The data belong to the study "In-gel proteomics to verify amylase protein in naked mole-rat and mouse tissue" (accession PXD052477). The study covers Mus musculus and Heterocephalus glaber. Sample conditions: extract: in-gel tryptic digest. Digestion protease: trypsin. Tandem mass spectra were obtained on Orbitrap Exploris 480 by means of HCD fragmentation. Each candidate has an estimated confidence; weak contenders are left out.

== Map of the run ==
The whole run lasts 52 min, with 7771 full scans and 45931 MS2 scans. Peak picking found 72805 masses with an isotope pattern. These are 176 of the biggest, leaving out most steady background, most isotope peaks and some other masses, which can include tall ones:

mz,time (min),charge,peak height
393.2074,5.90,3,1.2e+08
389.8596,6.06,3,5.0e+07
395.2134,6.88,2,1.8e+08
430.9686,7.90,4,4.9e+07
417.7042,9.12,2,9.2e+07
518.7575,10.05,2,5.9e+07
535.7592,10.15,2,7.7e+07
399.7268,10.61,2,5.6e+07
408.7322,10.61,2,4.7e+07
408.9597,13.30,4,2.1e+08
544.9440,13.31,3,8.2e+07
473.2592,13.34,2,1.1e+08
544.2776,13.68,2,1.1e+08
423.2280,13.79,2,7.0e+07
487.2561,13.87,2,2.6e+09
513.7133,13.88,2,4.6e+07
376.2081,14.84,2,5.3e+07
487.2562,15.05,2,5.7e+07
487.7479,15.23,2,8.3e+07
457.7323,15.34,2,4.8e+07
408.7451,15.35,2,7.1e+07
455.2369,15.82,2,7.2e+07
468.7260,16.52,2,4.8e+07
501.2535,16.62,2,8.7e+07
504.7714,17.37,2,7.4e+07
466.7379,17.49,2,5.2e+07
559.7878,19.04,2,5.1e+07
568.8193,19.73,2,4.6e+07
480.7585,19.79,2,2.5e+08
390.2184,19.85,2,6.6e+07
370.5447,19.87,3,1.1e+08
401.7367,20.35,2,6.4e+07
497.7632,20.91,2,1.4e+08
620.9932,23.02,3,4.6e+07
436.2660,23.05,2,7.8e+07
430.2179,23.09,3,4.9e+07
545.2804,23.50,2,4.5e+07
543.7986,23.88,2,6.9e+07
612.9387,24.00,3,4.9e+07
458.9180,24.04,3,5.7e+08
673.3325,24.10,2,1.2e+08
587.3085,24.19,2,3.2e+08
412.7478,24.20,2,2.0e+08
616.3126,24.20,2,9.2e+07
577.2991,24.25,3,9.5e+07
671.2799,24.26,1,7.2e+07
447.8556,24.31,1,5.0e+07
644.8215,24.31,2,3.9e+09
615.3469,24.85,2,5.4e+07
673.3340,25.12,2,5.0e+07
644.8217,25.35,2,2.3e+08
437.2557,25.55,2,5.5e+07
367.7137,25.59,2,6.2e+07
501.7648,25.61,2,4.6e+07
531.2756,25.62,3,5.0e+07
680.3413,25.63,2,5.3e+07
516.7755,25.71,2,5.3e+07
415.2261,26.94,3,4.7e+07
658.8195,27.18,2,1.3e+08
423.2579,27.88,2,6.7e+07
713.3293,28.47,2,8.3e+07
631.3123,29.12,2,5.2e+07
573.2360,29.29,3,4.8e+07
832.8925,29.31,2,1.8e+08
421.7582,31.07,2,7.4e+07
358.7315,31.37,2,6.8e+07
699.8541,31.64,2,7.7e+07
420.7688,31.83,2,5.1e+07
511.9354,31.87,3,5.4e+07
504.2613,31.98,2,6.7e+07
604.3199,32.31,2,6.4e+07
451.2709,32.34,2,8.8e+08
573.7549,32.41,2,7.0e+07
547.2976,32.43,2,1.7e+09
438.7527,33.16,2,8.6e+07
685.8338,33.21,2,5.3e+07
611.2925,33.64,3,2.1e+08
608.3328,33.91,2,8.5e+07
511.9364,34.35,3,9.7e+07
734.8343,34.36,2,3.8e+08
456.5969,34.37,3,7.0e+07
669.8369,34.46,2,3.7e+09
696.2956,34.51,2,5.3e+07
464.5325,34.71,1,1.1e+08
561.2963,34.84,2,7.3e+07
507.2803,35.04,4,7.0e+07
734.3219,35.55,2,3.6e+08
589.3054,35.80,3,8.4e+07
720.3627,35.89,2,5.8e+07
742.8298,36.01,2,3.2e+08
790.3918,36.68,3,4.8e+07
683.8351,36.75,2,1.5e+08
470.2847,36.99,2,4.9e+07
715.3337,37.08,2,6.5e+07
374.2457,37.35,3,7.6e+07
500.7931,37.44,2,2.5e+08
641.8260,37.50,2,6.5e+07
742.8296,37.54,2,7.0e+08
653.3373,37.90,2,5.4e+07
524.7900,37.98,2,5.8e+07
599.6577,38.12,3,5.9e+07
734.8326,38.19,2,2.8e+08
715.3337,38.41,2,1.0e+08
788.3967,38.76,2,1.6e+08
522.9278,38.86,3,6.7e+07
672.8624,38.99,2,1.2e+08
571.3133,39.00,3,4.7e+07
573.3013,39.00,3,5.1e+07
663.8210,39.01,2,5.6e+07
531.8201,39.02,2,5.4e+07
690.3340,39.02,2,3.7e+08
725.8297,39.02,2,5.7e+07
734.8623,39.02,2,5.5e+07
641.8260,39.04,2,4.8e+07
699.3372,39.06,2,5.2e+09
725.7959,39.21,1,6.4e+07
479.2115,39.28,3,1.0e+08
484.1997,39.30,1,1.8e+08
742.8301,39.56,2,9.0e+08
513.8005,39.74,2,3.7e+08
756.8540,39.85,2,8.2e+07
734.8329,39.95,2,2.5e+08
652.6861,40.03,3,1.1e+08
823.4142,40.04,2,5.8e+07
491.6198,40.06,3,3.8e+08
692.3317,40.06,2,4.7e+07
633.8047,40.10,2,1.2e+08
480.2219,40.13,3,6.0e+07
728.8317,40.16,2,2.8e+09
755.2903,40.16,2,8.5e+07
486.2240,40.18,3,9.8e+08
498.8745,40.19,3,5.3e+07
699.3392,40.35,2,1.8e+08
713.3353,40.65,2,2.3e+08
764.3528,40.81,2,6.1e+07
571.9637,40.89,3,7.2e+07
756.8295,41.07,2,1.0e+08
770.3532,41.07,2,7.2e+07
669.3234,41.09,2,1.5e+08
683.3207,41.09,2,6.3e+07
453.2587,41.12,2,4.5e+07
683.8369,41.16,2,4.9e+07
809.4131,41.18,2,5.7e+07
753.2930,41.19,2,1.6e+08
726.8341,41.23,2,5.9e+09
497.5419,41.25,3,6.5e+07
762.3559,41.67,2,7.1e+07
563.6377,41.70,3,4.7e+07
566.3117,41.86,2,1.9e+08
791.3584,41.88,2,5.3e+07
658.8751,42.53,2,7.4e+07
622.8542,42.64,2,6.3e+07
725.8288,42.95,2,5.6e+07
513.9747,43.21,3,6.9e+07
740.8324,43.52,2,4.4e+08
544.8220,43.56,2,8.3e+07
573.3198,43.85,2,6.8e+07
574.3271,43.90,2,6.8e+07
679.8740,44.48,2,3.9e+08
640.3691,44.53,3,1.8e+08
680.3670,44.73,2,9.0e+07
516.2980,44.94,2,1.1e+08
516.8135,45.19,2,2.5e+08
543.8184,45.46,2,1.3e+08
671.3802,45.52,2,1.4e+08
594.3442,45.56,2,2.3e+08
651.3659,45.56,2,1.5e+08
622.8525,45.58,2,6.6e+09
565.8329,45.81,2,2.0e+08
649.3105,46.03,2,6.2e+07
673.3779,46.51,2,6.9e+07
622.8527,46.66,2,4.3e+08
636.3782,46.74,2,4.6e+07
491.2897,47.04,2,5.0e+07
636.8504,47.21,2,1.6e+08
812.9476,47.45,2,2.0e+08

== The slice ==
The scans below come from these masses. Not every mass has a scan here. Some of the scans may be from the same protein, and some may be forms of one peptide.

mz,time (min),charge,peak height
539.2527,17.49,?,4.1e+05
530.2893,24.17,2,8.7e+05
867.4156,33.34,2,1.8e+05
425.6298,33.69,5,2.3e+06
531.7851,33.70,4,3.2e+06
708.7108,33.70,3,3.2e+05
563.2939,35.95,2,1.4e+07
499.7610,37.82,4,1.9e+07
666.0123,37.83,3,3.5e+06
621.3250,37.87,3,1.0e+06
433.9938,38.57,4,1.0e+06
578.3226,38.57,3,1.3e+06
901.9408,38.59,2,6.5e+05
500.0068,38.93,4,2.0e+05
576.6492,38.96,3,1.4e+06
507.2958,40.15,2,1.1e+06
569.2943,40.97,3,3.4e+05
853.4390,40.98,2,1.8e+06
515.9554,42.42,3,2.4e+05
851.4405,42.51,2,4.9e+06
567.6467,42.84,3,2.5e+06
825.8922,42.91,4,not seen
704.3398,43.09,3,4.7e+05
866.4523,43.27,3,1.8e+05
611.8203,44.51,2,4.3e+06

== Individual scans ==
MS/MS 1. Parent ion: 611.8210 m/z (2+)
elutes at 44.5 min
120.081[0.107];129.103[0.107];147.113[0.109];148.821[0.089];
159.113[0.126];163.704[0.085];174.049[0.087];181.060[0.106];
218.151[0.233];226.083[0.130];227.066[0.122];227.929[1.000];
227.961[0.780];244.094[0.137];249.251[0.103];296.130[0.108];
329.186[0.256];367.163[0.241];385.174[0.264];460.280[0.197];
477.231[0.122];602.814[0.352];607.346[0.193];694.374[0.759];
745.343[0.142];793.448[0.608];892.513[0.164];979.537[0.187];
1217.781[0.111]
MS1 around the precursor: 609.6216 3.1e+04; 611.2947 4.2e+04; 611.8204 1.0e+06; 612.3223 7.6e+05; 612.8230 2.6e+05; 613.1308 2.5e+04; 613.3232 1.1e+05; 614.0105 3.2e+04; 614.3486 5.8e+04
What each peak is:
147.11  y1
218.15  y2
460.28  y4
607.35  y5
694.37  y6
793.45  y7
892.51  y8
244.09  b2
129.10  y1-H2O
329.19  y3-H2O
226.08  b2-H2O
227.07  b2-NH3
602.81  prec-H2O 2+
120.08  Imm-F
Peptide: QDSVVSFLEAK
Reliability: 99%
Other possibilities: none in contention
Protein: Carnitine O-acetyltransferase (Crat, A0AAX6PDB6, Heterocephalus glaber)

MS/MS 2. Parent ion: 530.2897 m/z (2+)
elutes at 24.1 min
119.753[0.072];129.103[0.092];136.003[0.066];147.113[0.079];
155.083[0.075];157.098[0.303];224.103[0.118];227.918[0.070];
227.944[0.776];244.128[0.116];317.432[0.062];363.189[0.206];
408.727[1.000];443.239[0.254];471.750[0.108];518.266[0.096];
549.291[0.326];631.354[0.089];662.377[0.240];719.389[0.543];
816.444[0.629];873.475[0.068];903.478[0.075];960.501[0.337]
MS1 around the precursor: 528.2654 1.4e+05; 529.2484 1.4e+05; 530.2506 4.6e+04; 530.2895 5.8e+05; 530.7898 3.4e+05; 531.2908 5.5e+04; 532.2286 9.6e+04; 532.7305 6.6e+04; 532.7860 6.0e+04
What each peak is:
147.11  y1
363.19  y3
549.29  y5
662.38  y6
719.39  y7
816.44  y8
408.73  y8 2+
903.48  y9
960.50  y10
157.10  b2
244.13  b3
443.24  y9-H2O 2+
471.75  y10-H2O 2+
129.10  a2
155.08  int. PG
Peptide: VGSPGISVSEK
Reliability: 99%
Other possibilities: none in contention
Protein: Neuroblast differentiation-associated protein AHNAK isoform X1 (Ahnak, A0AAX6SEY2, Heterocephalus glaber)

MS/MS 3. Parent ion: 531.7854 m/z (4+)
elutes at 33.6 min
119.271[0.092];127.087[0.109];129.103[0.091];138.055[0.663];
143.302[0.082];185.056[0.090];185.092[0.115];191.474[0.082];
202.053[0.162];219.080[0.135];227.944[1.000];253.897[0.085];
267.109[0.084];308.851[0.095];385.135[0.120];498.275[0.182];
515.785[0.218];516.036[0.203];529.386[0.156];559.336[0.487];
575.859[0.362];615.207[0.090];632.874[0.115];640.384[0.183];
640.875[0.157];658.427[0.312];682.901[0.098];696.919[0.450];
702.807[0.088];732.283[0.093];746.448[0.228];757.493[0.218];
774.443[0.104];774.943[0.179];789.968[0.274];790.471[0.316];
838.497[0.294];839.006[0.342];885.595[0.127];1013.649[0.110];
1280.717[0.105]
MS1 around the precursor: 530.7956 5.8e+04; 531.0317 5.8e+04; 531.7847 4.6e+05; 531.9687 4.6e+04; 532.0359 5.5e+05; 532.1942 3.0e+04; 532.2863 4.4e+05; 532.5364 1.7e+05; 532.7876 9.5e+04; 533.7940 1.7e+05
What each peak is:
529.39  y4
658.43  y5
757.49  y6
885.60  y7
1013.65  y8
575.86  y9 2+
640.38  y10 2+
696.92  y11 2+
746.45  y12 2+
789.97  y13 2+
838.50  y14 2+
559.34  y14 3+
219.08  b2
732.28  b7
129.10  y1-H2O
385.14  b4-CH4SO
615.21  b6-H2O
515.79  prec-CH4SO 4+
185.09  int. PS
267.11  int. EH
516.04  prec-CH4SO 4+ M+1
790.47  y13 2+ M+1
839.01  y14 2+ M+1
Peptide: AM[+15.9949]DDPSVLEHQKVELLRK
Reliability: 99%
Other possibilities: none in contention
Protein: Carnitine O-acetyltransferase (Crat, A0AAX6PDB6, Heterocephalus glaber)

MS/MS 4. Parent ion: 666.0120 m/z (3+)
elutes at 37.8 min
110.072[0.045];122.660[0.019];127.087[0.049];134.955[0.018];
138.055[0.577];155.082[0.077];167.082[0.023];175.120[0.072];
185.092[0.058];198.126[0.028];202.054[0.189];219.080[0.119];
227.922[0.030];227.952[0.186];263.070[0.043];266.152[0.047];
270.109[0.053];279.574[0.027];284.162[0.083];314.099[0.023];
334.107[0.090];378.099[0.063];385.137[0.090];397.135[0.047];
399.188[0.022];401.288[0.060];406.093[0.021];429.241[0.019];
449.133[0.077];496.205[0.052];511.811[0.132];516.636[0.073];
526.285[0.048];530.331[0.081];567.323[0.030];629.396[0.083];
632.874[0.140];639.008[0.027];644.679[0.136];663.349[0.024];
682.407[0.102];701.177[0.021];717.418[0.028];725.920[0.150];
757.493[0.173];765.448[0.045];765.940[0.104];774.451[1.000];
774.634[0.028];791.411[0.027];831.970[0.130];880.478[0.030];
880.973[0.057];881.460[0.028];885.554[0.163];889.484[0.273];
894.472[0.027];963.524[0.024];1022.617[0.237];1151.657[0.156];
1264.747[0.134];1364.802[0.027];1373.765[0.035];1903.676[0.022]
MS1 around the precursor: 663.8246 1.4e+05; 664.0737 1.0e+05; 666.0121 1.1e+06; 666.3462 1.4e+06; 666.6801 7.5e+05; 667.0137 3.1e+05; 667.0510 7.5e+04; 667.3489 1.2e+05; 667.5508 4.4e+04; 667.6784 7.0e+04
Relative to scan 3, the neutral mass is about 128.10 Da lighter. Recurring here: that scan's b2. Moved by the same mass: scan 3's y4 to 401.29 (y3 here), y5 to 530.33 (y4 here), y6 to 629.40 (y5 here), y7 to 757.49 (y6 here), y8 to 885.55 (y7 here).
What each peak is:
175.12  y1
401.29  y3
530.33  y4
629.40  y5
757.49  y6
885.55  y7
1022.62  y8
511.81  y8 2+
1151.66  y9
1264.75  y10
632.87  y10 2+
682.41  y11 2+
725.92  y12 2+
774.45  y13 2+
831.97  y14 2+
889.48  y15 2+
219.08  b2
334.11  b3
449.13  b4
567.32  y9-H2O 2+
717.42  y12-NH3 2+
765.45  y13-H2O 2+
765.94  y13-NH3 2+
880.48  y15-H2O 2+
880.97  y15-NH3 2+
155.08  b2-CH4SO
270.11  b3-CH4SO
385.14  b4-CH4SO
644.68  prec-CH4SO 3+
167.08  int. PS-H2O
185.09  int. PS
263.07  int. M[+15.9949]D
266.15  int. PSV-H2O
284.16  int. PSV
378.10  int. M[+15.9949]DD
399.19  int. DPSV
526.29  int. PSVLE
663.35  int. PSVLEH
110.07  Imm-H
Peptide: AM[+15.9949]DDPSVLEHQKVELLR
Reliability: 99%
Other possibilities: none in contention
Protein: Carnitine O-acetyltransferase (Crat, A0AAX6PDB6, Heterocephalus glaber)

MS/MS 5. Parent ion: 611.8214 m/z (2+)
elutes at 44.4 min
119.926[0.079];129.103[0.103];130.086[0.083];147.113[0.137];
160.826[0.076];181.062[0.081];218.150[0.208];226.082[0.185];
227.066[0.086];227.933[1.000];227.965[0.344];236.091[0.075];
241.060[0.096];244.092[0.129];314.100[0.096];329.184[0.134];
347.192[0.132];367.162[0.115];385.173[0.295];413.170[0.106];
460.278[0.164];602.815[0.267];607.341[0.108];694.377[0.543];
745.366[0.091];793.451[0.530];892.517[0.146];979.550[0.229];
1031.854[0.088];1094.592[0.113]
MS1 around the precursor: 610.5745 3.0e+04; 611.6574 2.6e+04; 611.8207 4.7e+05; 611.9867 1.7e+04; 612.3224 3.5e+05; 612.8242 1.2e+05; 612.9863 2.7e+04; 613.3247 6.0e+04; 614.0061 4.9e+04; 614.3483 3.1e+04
Same precursor as scan 1 and at about the same time. The peaks in common include that scan's b2, y1, y2, y4, y5, y6, y7 and y8.
What each peak is:
147.11  y1
218.15  y2
347.19  y3
460.28  y4
607.34  y5
694.38  y6
793.45  y7
892.52  y8
979.55  y9
1094.59  y10
244.09  b2
129.10  y1-H2O
130.09  y1-NH3
329.18  y3-H2O
226.08  b2-H2O
227.07  b2-NH3
314.10  b3-NH3
413.17  b4-NH3
745.37  b7-H2O
602.82  prec-H2O 2+
Peptide: QDSVVSFLEAK
Reliability: 99%
Other possibilities: none in contention
Protein: Carnitine O-acetyltransferase (Crat, A0AAX6PDB6, Heterocephalus glaber)

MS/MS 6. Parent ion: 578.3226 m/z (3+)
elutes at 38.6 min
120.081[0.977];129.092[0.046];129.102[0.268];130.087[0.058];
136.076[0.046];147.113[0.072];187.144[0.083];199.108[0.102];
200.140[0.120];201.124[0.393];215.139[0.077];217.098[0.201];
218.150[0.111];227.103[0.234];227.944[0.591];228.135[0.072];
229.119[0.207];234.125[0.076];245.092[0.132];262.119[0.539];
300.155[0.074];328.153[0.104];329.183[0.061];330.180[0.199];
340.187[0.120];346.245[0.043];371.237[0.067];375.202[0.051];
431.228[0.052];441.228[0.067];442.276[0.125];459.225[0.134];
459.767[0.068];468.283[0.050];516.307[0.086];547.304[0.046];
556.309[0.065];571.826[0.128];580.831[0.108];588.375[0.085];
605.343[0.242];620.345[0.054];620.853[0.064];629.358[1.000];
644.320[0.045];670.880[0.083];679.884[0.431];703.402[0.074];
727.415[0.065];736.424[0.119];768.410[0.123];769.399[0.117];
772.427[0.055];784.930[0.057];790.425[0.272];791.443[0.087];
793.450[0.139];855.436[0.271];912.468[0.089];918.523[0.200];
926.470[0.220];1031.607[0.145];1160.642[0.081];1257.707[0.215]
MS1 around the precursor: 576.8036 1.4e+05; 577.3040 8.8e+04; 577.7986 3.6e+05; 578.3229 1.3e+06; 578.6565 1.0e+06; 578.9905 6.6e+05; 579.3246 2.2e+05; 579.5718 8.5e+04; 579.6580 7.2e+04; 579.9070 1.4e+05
What each peak is:
147.11  y1
218.15  y2
346.25  y3
588.38  y5
703.40  y6
790.43  y7
918.52  y8
459.77  y8 2+
1031.61  y9
516.31  y9 2+
1160.64  y10
580.83  y10 2+
1257.71  y11
629.36  y11 2+
679.88  y12 2+
736.42  y13 2+
793.45  y14 2+
262.12  b2
375.20  b3
129.10  y1-H2O
130.09  y1-NH3
200.14  y2-H2O
201.12  y2-NH3
772.43  y7-H2O
571.83  y10-H2O 2+
620.35  y11-H2O 2+
620.85  y11-NH3 2+
670.88  y12-H2O 2+
727.42  y13-H2O 2+
245.09  b2-NH3
459.23  b4-NH3
784.93  b14-H2O 2+
234.13  a2
187.14  int. IT-CO
199.11  int. TP
215.14  int. IT
227.10  int. PE
228.14  int. NI
229.12  int. DI
328.15  int. TPE
329.18  int. NIT
340.19  int. PEI
468.28  int. PEIK
120.08  Imm-F
Peptide: FNITPEIKSDIEKAK
Reliability: 99%
Other possibilities: none in contention
Protein: Carnitine O-acetyltransferase (Crat, A0AAX6PDB6, Heterocephalus glaber)

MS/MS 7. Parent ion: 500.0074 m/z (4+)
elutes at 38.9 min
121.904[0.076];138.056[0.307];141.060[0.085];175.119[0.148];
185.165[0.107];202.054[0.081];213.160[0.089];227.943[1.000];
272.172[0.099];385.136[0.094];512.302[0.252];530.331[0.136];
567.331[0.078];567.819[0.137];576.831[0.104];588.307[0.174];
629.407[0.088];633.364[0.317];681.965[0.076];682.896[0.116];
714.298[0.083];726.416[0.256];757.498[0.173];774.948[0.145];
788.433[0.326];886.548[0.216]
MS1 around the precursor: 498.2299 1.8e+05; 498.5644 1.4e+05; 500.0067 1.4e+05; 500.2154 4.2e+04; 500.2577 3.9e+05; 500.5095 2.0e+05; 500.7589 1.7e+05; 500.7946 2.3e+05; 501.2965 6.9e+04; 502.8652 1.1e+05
Against scan 4, the neutral mass is about 0.99 Da heavier. The peaks in common include that scan's y1, y4, y5 and y6. Shifted by that mass, divided by the ion's charge: scan 4's y7 to 886.55, y8 2+ to 512.30, y10 2+ to 633.36, y11 2+ to 682.90, y12 2+ to 726.42.
What each peak is:
175.12  y1
530.33  y4
629.41  y5
757.50  y6
886.55  y7
512.30  y8 2+
576.83  y9 2+
633.36  y10 2+
682.90  y11 2+
726.42  y12 2+
774.95  y13 2+
567.82  y9-H2O 2+
385.14  b4-CH4SO
185.17  int. VL-CO
213.16  int. VL
Peptide: AM[+15.9949]DDPSVLEHQ[+0.9840]KVELLR
Reliability: 98%
Other possibilities: none in contention
Protein: Carnitine O-acetyltransferase (Crat, A0AAX6PDB6, Heterocephalus glaber)

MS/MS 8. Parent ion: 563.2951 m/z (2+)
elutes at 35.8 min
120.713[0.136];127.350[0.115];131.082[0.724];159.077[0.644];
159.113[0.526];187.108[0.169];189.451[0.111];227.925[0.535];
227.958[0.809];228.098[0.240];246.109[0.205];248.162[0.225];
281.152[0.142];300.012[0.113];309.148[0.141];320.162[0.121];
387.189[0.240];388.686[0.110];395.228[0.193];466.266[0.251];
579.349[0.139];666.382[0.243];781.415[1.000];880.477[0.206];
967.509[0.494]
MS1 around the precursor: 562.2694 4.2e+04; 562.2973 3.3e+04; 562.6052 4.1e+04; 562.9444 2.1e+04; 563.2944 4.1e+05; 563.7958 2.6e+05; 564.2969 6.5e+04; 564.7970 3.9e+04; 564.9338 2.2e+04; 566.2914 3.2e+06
What each peak is:
248.16  y2
395.23  y3
466.27  y4
579.35  y5
666.38  y6
781.42  y7
880.48  y8
967.51  y9
159.08  b2
246.11  b3
228.10  b3-H2O
131.08  a2
159.11  int. SV-CO
187.11  int. SV
320.16  int. AFT
387.19  int. DSLA
Peptide: SASVDSLAFTK
Reliability: 99%
Other possibilities: none in contention
Protein: Carnitine O-acetyltransferase (Crat, A0AAX6PDB6, Heterocephalus glaber)

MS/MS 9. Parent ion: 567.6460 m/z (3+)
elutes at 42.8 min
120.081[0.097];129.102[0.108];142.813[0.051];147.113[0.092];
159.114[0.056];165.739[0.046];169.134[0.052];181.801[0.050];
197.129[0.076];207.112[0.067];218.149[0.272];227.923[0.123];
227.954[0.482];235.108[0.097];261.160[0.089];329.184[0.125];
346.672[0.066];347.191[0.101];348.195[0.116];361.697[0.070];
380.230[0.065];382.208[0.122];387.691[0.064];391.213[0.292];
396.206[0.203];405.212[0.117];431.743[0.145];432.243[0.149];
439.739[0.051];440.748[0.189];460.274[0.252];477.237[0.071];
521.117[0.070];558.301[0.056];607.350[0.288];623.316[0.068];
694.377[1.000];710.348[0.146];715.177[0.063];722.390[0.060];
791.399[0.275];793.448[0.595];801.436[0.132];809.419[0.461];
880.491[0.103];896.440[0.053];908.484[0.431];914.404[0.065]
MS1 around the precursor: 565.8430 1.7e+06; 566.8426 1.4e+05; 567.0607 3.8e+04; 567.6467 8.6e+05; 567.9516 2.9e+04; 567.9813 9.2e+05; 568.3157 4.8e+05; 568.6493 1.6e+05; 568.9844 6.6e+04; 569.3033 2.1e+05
Against scan 5, this peptide measures about 478.29 Da heavier. Recurring here: scan 5's y1, y2, y3, y4, y6 and y7. Moved by the same mass: that scan's b2 to 722.39 (b7 here).
What each peak is:
147.11  y1
218.15  y2
347.19  y3
460.27  y4
694.38  y6
793.45  y7
801.44  y15 2+
197.13  b2
607.35  b6
722.39  b7
361.70  b7 2+
809.42  b8
405.21  b8 2+
908.48  b9
129.10  y1-H2O
329.18  y3-H2O
791.40  b8-H2O
396.21  b8-H2O 2+
169.13  a2
880.49  a9
207.11  int. SF-CO
235.11  int. SF
261.16  int. FL
348.20  int. SFL
380.23  int. PGPK
477.24  int. SFLE
623.32  int. PGPKQD
120.08  Imm-F
Peptide: VPGPKQDSVVSFLEAK
Reliability: 99%
Other possibilities: none in contention
Protein: Carnitine O-acetyltransferase (Crat, A0AAX6PDB6, Heterocephalus glaber)

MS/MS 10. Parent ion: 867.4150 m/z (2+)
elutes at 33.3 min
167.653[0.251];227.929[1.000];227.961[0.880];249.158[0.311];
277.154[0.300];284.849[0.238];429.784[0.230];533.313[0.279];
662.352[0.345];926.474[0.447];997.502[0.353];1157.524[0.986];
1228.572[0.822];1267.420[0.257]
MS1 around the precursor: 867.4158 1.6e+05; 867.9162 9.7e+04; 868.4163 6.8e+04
What each peak is:
533.31  y5
662.35  y6
926.47  y8
997.50  y9
1157.52  y10
1228.57  y11
277.15  b2
249.16  a2
Peptide: IYTQAC[+57.0215]ATYESASLR
Reliability: 99%
Other possibilities: none in contention
Protein: Carnitine O-acetyltransferase (Crat, A0AAX6PDB6, Heterocephalus glaber)

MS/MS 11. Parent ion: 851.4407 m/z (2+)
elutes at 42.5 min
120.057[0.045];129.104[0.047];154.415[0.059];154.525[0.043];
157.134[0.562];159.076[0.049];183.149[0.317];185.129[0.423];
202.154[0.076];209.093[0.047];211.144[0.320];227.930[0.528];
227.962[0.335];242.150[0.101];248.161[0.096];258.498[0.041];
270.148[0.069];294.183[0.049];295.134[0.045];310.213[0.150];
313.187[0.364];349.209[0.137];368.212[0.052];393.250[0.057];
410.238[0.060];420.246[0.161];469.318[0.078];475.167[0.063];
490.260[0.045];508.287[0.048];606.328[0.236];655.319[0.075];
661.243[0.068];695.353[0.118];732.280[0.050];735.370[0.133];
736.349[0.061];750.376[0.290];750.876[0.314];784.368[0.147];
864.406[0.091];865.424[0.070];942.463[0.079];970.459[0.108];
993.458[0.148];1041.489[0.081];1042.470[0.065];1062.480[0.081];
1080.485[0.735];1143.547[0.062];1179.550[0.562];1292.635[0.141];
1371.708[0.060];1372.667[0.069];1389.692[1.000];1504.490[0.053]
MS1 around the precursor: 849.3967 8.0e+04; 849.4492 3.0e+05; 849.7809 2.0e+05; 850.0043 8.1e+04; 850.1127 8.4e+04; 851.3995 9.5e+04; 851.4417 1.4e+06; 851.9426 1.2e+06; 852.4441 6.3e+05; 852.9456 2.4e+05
What each peak is:
248.16  y2
349.21  y3
420.25  y4
606.33  y5
735.37  y6
864.41  y7
993.46  y8
1080.49  y9
1179.55  y10
1292.64  y11
1389.69  y12
695.35  y12 2+
185.13  b2
313.19  b3
410.24  b4
129.10  y1-H2O
1062.48  y9-H2O
1372.67  y12-NH3
750.38  y13-H2O 2+
157.13  a2
183.15  int. PI-CO
211.14  int. PI
242.15  int. LQ
310.21  int. PIV
475.17  int. SEEE
750.88  y13-H2O 2+ M+1
Peptide: ALQPIVSEEEWATTK
Reliability: 99%
Other possibilities: none in contention
Protein: Carnitine O-acetyltransferase (Crat, A0AAX6PDB6, Heterocephalus glaber)

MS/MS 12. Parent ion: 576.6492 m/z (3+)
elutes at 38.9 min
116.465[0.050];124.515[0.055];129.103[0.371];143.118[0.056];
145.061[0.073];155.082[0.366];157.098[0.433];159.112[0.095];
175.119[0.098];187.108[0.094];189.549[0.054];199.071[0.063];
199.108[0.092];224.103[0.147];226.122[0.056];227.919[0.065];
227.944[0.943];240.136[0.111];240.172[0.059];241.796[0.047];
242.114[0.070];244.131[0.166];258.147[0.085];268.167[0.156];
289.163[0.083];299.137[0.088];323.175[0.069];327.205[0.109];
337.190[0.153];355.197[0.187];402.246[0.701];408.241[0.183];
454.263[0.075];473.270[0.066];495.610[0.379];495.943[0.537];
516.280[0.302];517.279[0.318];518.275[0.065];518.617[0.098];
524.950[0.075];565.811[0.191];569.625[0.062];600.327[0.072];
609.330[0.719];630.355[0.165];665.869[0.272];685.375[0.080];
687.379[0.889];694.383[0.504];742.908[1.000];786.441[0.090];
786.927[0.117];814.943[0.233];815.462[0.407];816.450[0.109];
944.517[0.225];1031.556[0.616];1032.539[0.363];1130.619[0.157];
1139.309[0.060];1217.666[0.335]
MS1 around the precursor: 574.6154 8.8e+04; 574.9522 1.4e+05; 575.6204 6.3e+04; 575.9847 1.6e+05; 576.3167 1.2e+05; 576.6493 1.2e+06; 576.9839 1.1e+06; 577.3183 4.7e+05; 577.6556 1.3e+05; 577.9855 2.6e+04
Against scan 2, this peptide measures about 668.36 Da heavier. Shared peaks include that scan's b2 and b3. Moved by the same mass, divided by the ion's charge: that scan's y3 to 1031.56 (y10 here), y5 to 1217.67 (y12 here), y8 2+ to 742.91 (y15 2+ here).
What each peak is:
175.12  y1
289.16  y3
402.25  y4
517.28  y5
630.36  y6
687.38  y7
408.24  y8 2+
944.52  y9
1031.56  y10
516.28  y10 2+
1130.62  y11
565.81  y11 2+
1217.67  y12
609.33  y12 2+
665.87  y13 2+
694.38  y14 2+
742.91  y15 2+
495.61  y15 3+
814.94  y17 2+
157.10  b2
244.13  b3
600.33  y12-H2O 2+
685.38  y14-H2O 2+
226.12  b3-H2O
323.18  b4-H2O
129.10  a2
145.06  int. GS
155.08  int. PG
159.11  int. SV-CO
187.11  int. SV
224.10  int. GSP-H2O
240.14  int. EK-H2O
242.11  int. GSP
258.15  int. EK
268.17  int. PGI
299.14  int. GSPG
355.20  int. SPGI
495.94  y15 3+ M+1
Peptide: VGSPGISVSEKGLDLGGR
Reliability: 99%
Other possibilities: none in contention
Protein: Neuroblast differentiation-associated protein AHNAK isoform X1 (Ahnak, A0AAX6SEY2, Heterocephalus glaber)

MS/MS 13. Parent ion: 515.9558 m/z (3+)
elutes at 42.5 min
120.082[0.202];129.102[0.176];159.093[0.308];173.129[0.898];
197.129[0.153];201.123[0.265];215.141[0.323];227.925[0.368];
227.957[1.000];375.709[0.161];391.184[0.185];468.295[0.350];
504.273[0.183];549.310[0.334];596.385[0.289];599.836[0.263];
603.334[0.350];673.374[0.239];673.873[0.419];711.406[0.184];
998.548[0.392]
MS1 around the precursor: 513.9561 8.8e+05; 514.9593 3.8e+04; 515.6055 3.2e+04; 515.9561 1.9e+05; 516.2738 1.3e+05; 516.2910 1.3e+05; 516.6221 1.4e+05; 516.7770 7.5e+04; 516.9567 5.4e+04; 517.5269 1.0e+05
What each peak is:
468.30  y4
596.39  y5
711.41  y6
998.55  y8
549.31  y9 2+
599.84  y10 2+
673.37  y11 2+
201.12  b2
173.13  a2
197.13  int. PV
120.08  Imm-F
Peptide: SIFTVC[+71.0371]LDKPVPR
Reliability: 75%
Other possibilities: none in contention
Protein: Carnitine O-acetyltransferase (Crat, A0AAX6PDB6, Heterocephalus glaber), if the peptide is right

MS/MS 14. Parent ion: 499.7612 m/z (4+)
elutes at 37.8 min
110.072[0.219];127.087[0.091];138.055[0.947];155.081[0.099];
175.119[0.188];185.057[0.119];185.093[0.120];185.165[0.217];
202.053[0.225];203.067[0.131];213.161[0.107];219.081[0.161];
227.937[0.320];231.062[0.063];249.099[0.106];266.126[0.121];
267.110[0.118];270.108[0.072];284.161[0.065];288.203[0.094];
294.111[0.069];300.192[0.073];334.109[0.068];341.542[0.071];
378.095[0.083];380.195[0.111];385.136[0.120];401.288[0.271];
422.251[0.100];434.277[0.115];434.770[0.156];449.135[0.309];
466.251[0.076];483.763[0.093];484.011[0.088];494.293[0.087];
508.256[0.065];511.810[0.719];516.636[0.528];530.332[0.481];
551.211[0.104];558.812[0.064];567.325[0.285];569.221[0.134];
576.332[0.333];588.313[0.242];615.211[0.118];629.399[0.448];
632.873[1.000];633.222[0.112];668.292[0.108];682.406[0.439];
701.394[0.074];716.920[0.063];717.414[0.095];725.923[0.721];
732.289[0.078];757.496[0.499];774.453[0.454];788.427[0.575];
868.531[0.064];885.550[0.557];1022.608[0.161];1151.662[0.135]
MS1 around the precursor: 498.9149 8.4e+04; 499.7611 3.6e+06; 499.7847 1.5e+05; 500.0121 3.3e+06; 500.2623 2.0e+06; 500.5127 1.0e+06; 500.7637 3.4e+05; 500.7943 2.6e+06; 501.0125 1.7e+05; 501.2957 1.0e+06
The same neutral mass as scan 4, at another charge and at about the same time. The peaks in common include that scan's y7, y8, y8 2+, y9, y10 2+, y11 2+, y12 2+ and y13 2+.
What each peak is:
175.12  y1
288.20  y2
401.29  y3
530.33  y4
629.40  y5
757.50  y6
885.55  y7
1022.61  y8
511.81  y8 2+
341.54  y8 3+
1151.66  y9
576.33  y9 2+
632.87  y10 2+
422.25  y10 3+
682.41  y11 2+
725.92  y12 2+
774.45  y13 2+
516.64  y13 3+
219.08  b2
334.11  b3
449.14  b4
633.22  b6
732.29  b7
868.53  y7-NH3
434.28  y7-H2O 2+
434.77  y7-NH3 2+
567.33  y9-H2O 2+
716.92  y12-H2O 2+
717.41  y12-NH3 2+
155.08  b2-CH4SO
270.11  b3-CH4SO
385.14  b4-CH4SO
569.22  b6-CH4SO
615.21  b6-H2O
668.29  b7-CH4SO
483.76  prec-CH4SO 4+
185.09  int. PS
185.17  int. VL-CO
203.07  int. DD-CO
213.16  int. VL
231.06  int. DD
249.10  int. EH-H2O
266.13  int. HQ
267.11  int. EH
284.16  int. PSV
300.19  int. SVL
378.10  int. M[+15.9949]DD
380.20  int. LEH
508.26  int. LEHQ
110.07  Imm-H
484.01  prec-CH4SO 4+ M+1
Peptide: AM[+15.9949]DDPSVLEHQKVELLR
Reliability: 99%
Other possibilities: none in contention
Protein: Carnitine O-acetyltransferase (Crat, A0AAX6PDB6, Heterocephalus glaber)

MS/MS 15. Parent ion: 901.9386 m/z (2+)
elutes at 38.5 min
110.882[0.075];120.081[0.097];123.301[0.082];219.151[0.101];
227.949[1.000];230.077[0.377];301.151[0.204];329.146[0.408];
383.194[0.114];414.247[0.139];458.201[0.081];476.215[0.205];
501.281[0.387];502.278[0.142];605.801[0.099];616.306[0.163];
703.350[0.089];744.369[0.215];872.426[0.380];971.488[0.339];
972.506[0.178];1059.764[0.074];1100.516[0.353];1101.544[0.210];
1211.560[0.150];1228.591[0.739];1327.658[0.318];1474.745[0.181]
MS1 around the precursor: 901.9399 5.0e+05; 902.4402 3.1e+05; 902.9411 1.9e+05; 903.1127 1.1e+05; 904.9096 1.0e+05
What each peak is:
414.25  y4
501.28  y5
616.31  y6
744.37  y7
872.43  y8
971.49  y9
1100.52  y10
1228.59  y11
1327.66  y12
1474.75  y13
230.08  b3
329.15  b4
476.22  b5
703.35  b7
1211.56  y11-NH3
605.80  y11-H2O 2+
458.20  b5-H2O
301.15  a4
120.08  Imm-F
Peptide: DGGVFVQEVQQDSPAAR
Reliability: 99%
Other possibilities: none in contention
Protein: Neuroblast differentiation-associated protein AHNAK isoform X1 (Ahnak, A0AAX6SEY2, Heterocephalus glaber)

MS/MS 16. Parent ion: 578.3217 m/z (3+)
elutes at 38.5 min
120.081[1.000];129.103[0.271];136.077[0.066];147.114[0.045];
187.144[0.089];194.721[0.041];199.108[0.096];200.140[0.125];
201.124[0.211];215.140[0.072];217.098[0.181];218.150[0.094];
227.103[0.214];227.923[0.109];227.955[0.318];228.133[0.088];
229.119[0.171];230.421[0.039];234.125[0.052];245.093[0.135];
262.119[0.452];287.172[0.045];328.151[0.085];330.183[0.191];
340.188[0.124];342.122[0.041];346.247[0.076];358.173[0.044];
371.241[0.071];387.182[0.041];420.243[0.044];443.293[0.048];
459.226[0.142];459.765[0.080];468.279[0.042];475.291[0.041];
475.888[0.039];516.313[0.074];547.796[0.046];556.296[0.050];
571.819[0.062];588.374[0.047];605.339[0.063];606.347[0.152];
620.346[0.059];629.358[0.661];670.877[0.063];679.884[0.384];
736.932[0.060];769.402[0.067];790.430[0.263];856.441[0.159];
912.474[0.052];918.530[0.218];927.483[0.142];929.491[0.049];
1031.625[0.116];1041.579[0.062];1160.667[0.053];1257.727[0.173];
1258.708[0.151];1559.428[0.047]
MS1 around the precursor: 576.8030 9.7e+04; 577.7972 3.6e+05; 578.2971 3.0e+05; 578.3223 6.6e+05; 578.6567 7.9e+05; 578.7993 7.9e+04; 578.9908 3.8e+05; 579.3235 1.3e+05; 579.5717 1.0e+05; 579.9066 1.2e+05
Same precursor as scan 6 and at about the same time. The peaks in common include that scan's y8, y8 2+, y9, y9 2+, y10, y11, y11 2+ and y12 2+.
What each peak is:
147.11  y1
218.15  y2
346.25  y3
475.29  y4
588.37  y5
790.43  y7
918.53  y8
459.77  y8 2+
1031.63  y9
516.31  y9 2+
1160.67  y10
1257.73  y11
629.36  y11 2+
679.88  y12 2+
262.12  b2
129.10  y1-H2O
200.14  y2-H2O
201.12  y2-NH3
571.82  y10-H2O 2+
620.35  y11-H2O 2+
670.88  y12-H2O 2+
245.09  b2-NH3
358.17  b3-NH3
459.23  b4-NH3
234.13  a2
187.14  int. IT-CO
199.11  int. TP
215.14  int. IT
227.10  int. PE
228.13  int. NI
229.12  int. DI
328.15  int. TPE
340.19  int. PEI
120.08  Imm-F
Peptide: FNITPEIKSDIEKAK
Reliability: 99%
Other possibilities: none in contention
Protein: Carnitine O-acetyltransferase (Crat, A0AAX6PDB6, Heterocephalus glaber)

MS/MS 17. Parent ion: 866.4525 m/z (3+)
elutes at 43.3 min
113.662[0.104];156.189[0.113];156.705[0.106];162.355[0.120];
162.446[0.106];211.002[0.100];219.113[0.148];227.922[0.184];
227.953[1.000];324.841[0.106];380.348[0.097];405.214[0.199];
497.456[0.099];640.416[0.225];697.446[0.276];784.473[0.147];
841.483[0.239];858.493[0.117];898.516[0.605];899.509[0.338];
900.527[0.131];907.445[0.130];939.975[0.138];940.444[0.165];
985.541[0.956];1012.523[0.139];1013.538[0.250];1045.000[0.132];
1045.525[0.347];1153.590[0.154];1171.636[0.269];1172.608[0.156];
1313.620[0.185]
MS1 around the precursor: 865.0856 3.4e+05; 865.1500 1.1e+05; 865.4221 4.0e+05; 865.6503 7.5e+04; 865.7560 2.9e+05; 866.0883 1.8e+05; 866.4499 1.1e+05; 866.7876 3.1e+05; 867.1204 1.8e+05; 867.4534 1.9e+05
What each peak is:
640.42  y6
697.45  y7
784.47  y8
841.48  y9
898.52  y10
985.54  y11
1171.64  y13
219.11  b2
405.21  b4
1313.62  b15
Peptide: FAVSPGPEGQASGAGLSVSGGSGPGVVIR
Reliability: 90%
Other possibilities: none in contention
Protein: Neuroblast differentiation-associated protein AHNAK isoform X1 (Ahnak, A0AAX6SEY2, Heterocephalus glaber)

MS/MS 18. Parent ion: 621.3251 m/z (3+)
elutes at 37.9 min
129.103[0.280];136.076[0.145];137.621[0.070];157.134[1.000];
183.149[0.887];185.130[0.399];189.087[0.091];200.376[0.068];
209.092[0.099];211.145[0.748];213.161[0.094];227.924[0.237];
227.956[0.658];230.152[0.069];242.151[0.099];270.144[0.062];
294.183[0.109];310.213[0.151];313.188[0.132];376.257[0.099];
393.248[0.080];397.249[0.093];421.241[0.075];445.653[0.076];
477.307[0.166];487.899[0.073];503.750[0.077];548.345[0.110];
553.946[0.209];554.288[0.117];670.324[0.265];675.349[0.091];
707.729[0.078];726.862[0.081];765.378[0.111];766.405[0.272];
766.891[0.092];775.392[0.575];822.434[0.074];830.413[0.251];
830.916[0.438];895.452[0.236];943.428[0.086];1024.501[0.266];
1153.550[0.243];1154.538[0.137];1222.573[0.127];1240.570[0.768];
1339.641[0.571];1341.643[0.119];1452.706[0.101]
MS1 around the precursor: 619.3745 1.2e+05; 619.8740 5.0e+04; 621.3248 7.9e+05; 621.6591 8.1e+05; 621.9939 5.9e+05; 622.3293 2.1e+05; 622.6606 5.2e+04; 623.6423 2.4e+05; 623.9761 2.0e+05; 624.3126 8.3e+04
Relative to scan 11, this peptide measures about 160.09 Da heavier. The peaks in common include that scan's b2 and b3. Shifted by that mass: that scan's y5 to 766.41 (y6 here), y6 to 895.45 (y7 here), y7 to 1024.50 (y8 here), y8 to 1153.55 (y9 here), y9 to 1240.57 (y10 here).
What each peak is:
376.26  y3
477.31  y4
548.35  y5
766.41  y6
895.45  y7
1024.50  y8
1153.55  y9
1240.57  y10
1339.64  y11
670.32  y11 2+
1452.71  y12
726.86  y12 2+
775.39  y13 2+
185.13  b2
313.19  b3
129.10  y1-H2O
230.15  y4-H2O 2+
503.75  y8-H2O 2+
1222.57  y10-H2O
766.89  y13-NH3 2+
830.41  y14-H2O 2+
830.92  y14-NH3 2+
157.13  a2
183.15  int. PI-CO
211.15  int. PI
213.16  int. IV
242.15  int. LQ
310.21  int. PIV
397.25  int. PIVS
Peptide: ALQPIVSEEEW[+31.9898]ATTKK
Reliability: 90%
Other possibilities: none in contention
Protein: Carnitine O-acetyltransferase (Crat, A0AAX6PDB6, Heterocephalus glaber)

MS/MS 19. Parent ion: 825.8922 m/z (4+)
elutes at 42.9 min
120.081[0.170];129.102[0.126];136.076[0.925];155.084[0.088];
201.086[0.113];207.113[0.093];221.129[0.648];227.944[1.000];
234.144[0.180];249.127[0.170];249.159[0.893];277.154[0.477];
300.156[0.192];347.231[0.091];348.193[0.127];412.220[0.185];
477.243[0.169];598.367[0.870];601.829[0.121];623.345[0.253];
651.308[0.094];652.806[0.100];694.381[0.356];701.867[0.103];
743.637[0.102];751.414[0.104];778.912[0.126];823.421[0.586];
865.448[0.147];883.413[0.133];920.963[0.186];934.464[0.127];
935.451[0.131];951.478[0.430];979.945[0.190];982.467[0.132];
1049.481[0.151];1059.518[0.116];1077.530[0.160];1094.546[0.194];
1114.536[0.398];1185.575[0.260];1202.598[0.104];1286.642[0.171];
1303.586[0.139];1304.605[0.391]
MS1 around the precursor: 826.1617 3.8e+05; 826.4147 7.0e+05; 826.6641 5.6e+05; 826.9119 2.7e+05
What each peak is: no ion series assigned
Peptide: unassigned

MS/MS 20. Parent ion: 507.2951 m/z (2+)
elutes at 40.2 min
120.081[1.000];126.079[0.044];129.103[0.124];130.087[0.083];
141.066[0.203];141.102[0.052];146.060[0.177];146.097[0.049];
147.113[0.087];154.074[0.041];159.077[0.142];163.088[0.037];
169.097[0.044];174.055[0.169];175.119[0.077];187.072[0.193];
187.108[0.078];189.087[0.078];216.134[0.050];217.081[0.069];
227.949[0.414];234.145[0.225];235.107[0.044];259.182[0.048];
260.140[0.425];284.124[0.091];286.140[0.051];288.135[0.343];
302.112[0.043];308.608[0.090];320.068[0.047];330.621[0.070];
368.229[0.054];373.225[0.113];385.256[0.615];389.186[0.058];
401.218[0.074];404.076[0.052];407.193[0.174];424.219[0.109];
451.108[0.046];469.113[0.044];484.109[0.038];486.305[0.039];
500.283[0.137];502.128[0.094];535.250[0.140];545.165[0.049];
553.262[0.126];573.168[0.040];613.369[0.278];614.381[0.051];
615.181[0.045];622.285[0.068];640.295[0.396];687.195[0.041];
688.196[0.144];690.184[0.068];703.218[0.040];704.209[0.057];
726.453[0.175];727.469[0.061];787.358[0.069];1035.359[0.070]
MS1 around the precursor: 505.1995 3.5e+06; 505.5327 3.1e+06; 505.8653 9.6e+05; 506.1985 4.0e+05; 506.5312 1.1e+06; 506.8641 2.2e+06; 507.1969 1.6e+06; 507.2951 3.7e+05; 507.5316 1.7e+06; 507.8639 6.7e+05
What each peak is: no ion series assigned
Peptide: no reliable match

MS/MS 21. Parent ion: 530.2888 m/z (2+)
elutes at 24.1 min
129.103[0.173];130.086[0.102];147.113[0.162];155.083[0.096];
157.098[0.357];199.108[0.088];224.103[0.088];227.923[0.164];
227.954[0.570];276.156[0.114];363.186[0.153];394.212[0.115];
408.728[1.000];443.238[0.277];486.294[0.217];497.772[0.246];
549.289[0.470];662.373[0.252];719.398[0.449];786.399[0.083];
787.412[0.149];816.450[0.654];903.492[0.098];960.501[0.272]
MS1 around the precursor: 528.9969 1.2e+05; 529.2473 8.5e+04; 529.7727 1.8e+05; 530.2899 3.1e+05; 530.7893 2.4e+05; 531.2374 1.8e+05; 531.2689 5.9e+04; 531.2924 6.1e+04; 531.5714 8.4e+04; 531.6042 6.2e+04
Same precursor as scan 2 and at about the same time. The peaks in common include scan 2's y1, y3, y5, y6, y7, y8, y8 2+ and y10.
What each peak is:
147.11  y1
276.16  y2
363.19  y3
549.29  y5
662.37  y6
719.40  y7
816.45  y8
408.73  y8 2+
960.50  y10
157.10  b2
130.09  y1-NH3
443.24  y9-H2O 2+
129.10  a2
155.08  int. PG
Peptide: VGSPGISVSEK
Reliability: 99%
Other possibilities: none in contention
Protein: Neuroblast differentiation-associated protein AHNAK isoform X1 (Ahnak, A0AAX6SEY2, Heterocephalus glaber)

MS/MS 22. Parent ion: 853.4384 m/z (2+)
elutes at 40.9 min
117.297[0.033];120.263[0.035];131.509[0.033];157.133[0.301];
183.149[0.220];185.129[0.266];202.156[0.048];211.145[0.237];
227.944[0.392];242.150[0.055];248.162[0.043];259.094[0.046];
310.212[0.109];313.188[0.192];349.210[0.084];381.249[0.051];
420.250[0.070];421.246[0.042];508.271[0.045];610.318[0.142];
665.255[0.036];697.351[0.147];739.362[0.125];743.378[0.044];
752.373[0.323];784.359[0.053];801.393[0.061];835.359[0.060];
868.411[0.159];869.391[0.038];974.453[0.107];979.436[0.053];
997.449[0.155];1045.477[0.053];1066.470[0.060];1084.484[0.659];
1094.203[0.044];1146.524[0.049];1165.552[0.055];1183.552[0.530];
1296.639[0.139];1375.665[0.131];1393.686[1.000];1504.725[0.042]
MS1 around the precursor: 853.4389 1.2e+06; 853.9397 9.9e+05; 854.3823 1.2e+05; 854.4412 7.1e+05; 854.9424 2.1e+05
Against scan 11, this peptide measures about 4.00 Da heavier. Shared peaks include that scan's b2, b3, y2, y3 and y4. Moved by the same mass: scan 11's y5 to 610.32, y6 to 739.36, y7 to 868.41, y8 to 997.45, y9 to 1084.48.
What each peak is:
248.16  y2
349.21  y3
420.25  y4
610.32  y5
739.36  y6
868.41  y7
997.45  y8
1084.48  y9
1183.55  y10
1296.64  y11
1393.69  y12
697.35  y12 2+
185.13  b2
313.19  b3
979.44  y8-H2O
1066.47  y9-H2O
1165.55  y10-H2O
1375.67  y12-H2O
1504.73  y13-NH3
752.37  y13-H2O 2+
157.13  a2
183.15  int. PI-CO
211.15  int. PI
242.15  int. LQ
259.09  int. EE
310.21  int. PIV
Peptide: ALQPIVSEEEW[+3.9949]ATTK
Reliability: 90%
Other possibilities: none in contention
Protein: Carnitine O-acetyltransferase (Crat, A0AAX6PDB6, Heterocephalus glaber)

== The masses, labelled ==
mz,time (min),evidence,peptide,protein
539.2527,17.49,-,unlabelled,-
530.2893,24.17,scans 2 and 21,VGSPGISVSEK,Ahnak
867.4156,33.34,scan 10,IYTQAC[+57.0215]ATYESASLR,Crat
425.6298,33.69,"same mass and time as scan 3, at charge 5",AM[+15.9949]DDPSVLEHQKVELLRK,Crat
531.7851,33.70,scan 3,AM[+15.9949]DDPSVLEHQKVELLRK,Crat
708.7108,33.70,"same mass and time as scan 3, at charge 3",AM[+15.9949]DDPSVLEHQKVELLRK,Crat
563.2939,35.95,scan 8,SASVDSLAFTK,Crat
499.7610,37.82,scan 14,AM[+15.9949]DDPSVLEHQKVELLR,Crat
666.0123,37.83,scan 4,AM[+15.9949]DDPSVLEHQKVELLR,Crat
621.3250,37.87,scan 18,ALQPIVSEEEW[+31.9898]ATTKK,Crat
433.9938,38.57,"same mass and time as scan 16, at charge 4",FNITPEIKSDIEKAK,Crat
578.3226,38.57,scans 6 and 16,FNITPEIKSDIEKAK,Crat
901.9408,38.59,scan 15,DGGVFVQEVQQDSPAAR,Ahnak
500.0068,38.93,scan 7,AM[+15.9949]DDPSVLEHQ[+0.9840]KVELLR,Crat
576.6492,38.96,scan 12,VGSPGISVSEKGLDLGGR,Ahnak
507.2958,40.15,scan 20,unlabelled,-
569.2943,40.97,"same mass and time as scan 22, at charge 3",ALQPIVSEEEW[+3.9949]ATTK,Crat
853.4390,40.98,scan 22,ALQPIVSEEEW[+3.9949]ATTK,Crat
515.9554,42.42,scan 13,SIFTVC[+71.0371]LDKPVPR (uncertain),"Crat, if the peptide is right"
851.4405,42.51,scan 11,ALQPIVSEEEWATTK,Crat
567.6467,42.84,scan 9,VPGPKQDSVVSFLEAK,Crat
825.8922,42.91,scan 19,unlabelled,-
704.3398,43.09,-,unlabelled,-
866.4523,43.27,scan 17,FAVSPGPEGQASGAGLSVSGGSGPGVVIR,Ahnak
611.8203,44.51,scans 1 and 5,QDSVVSFLEAK,Crat

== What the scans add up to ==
- Scans 1, 3, 4, 5, 6, 7, 8, 9, 10, 11, 14, 16, 18 and 22: 9 peptides of Carnitine O-acetyltransferase (Crat, A0AAX6PDB6, Heterocephalus glaber). These scans cover residues 109-124, 238-253, 439-453, 500-514 and 526-554 of its 682 residues. Scan 13 may belong here too.
- Scans 2, 12, 15, 17 and 21: 4 peptides of Neuroblast differentiation-associated protein AHNAK isoform X1 (Ahnak, A0AAX6SEY2, Heterocephalus glaber). These scans cover residues 30-46, 232-249 and 285-313 of its 2605 residues.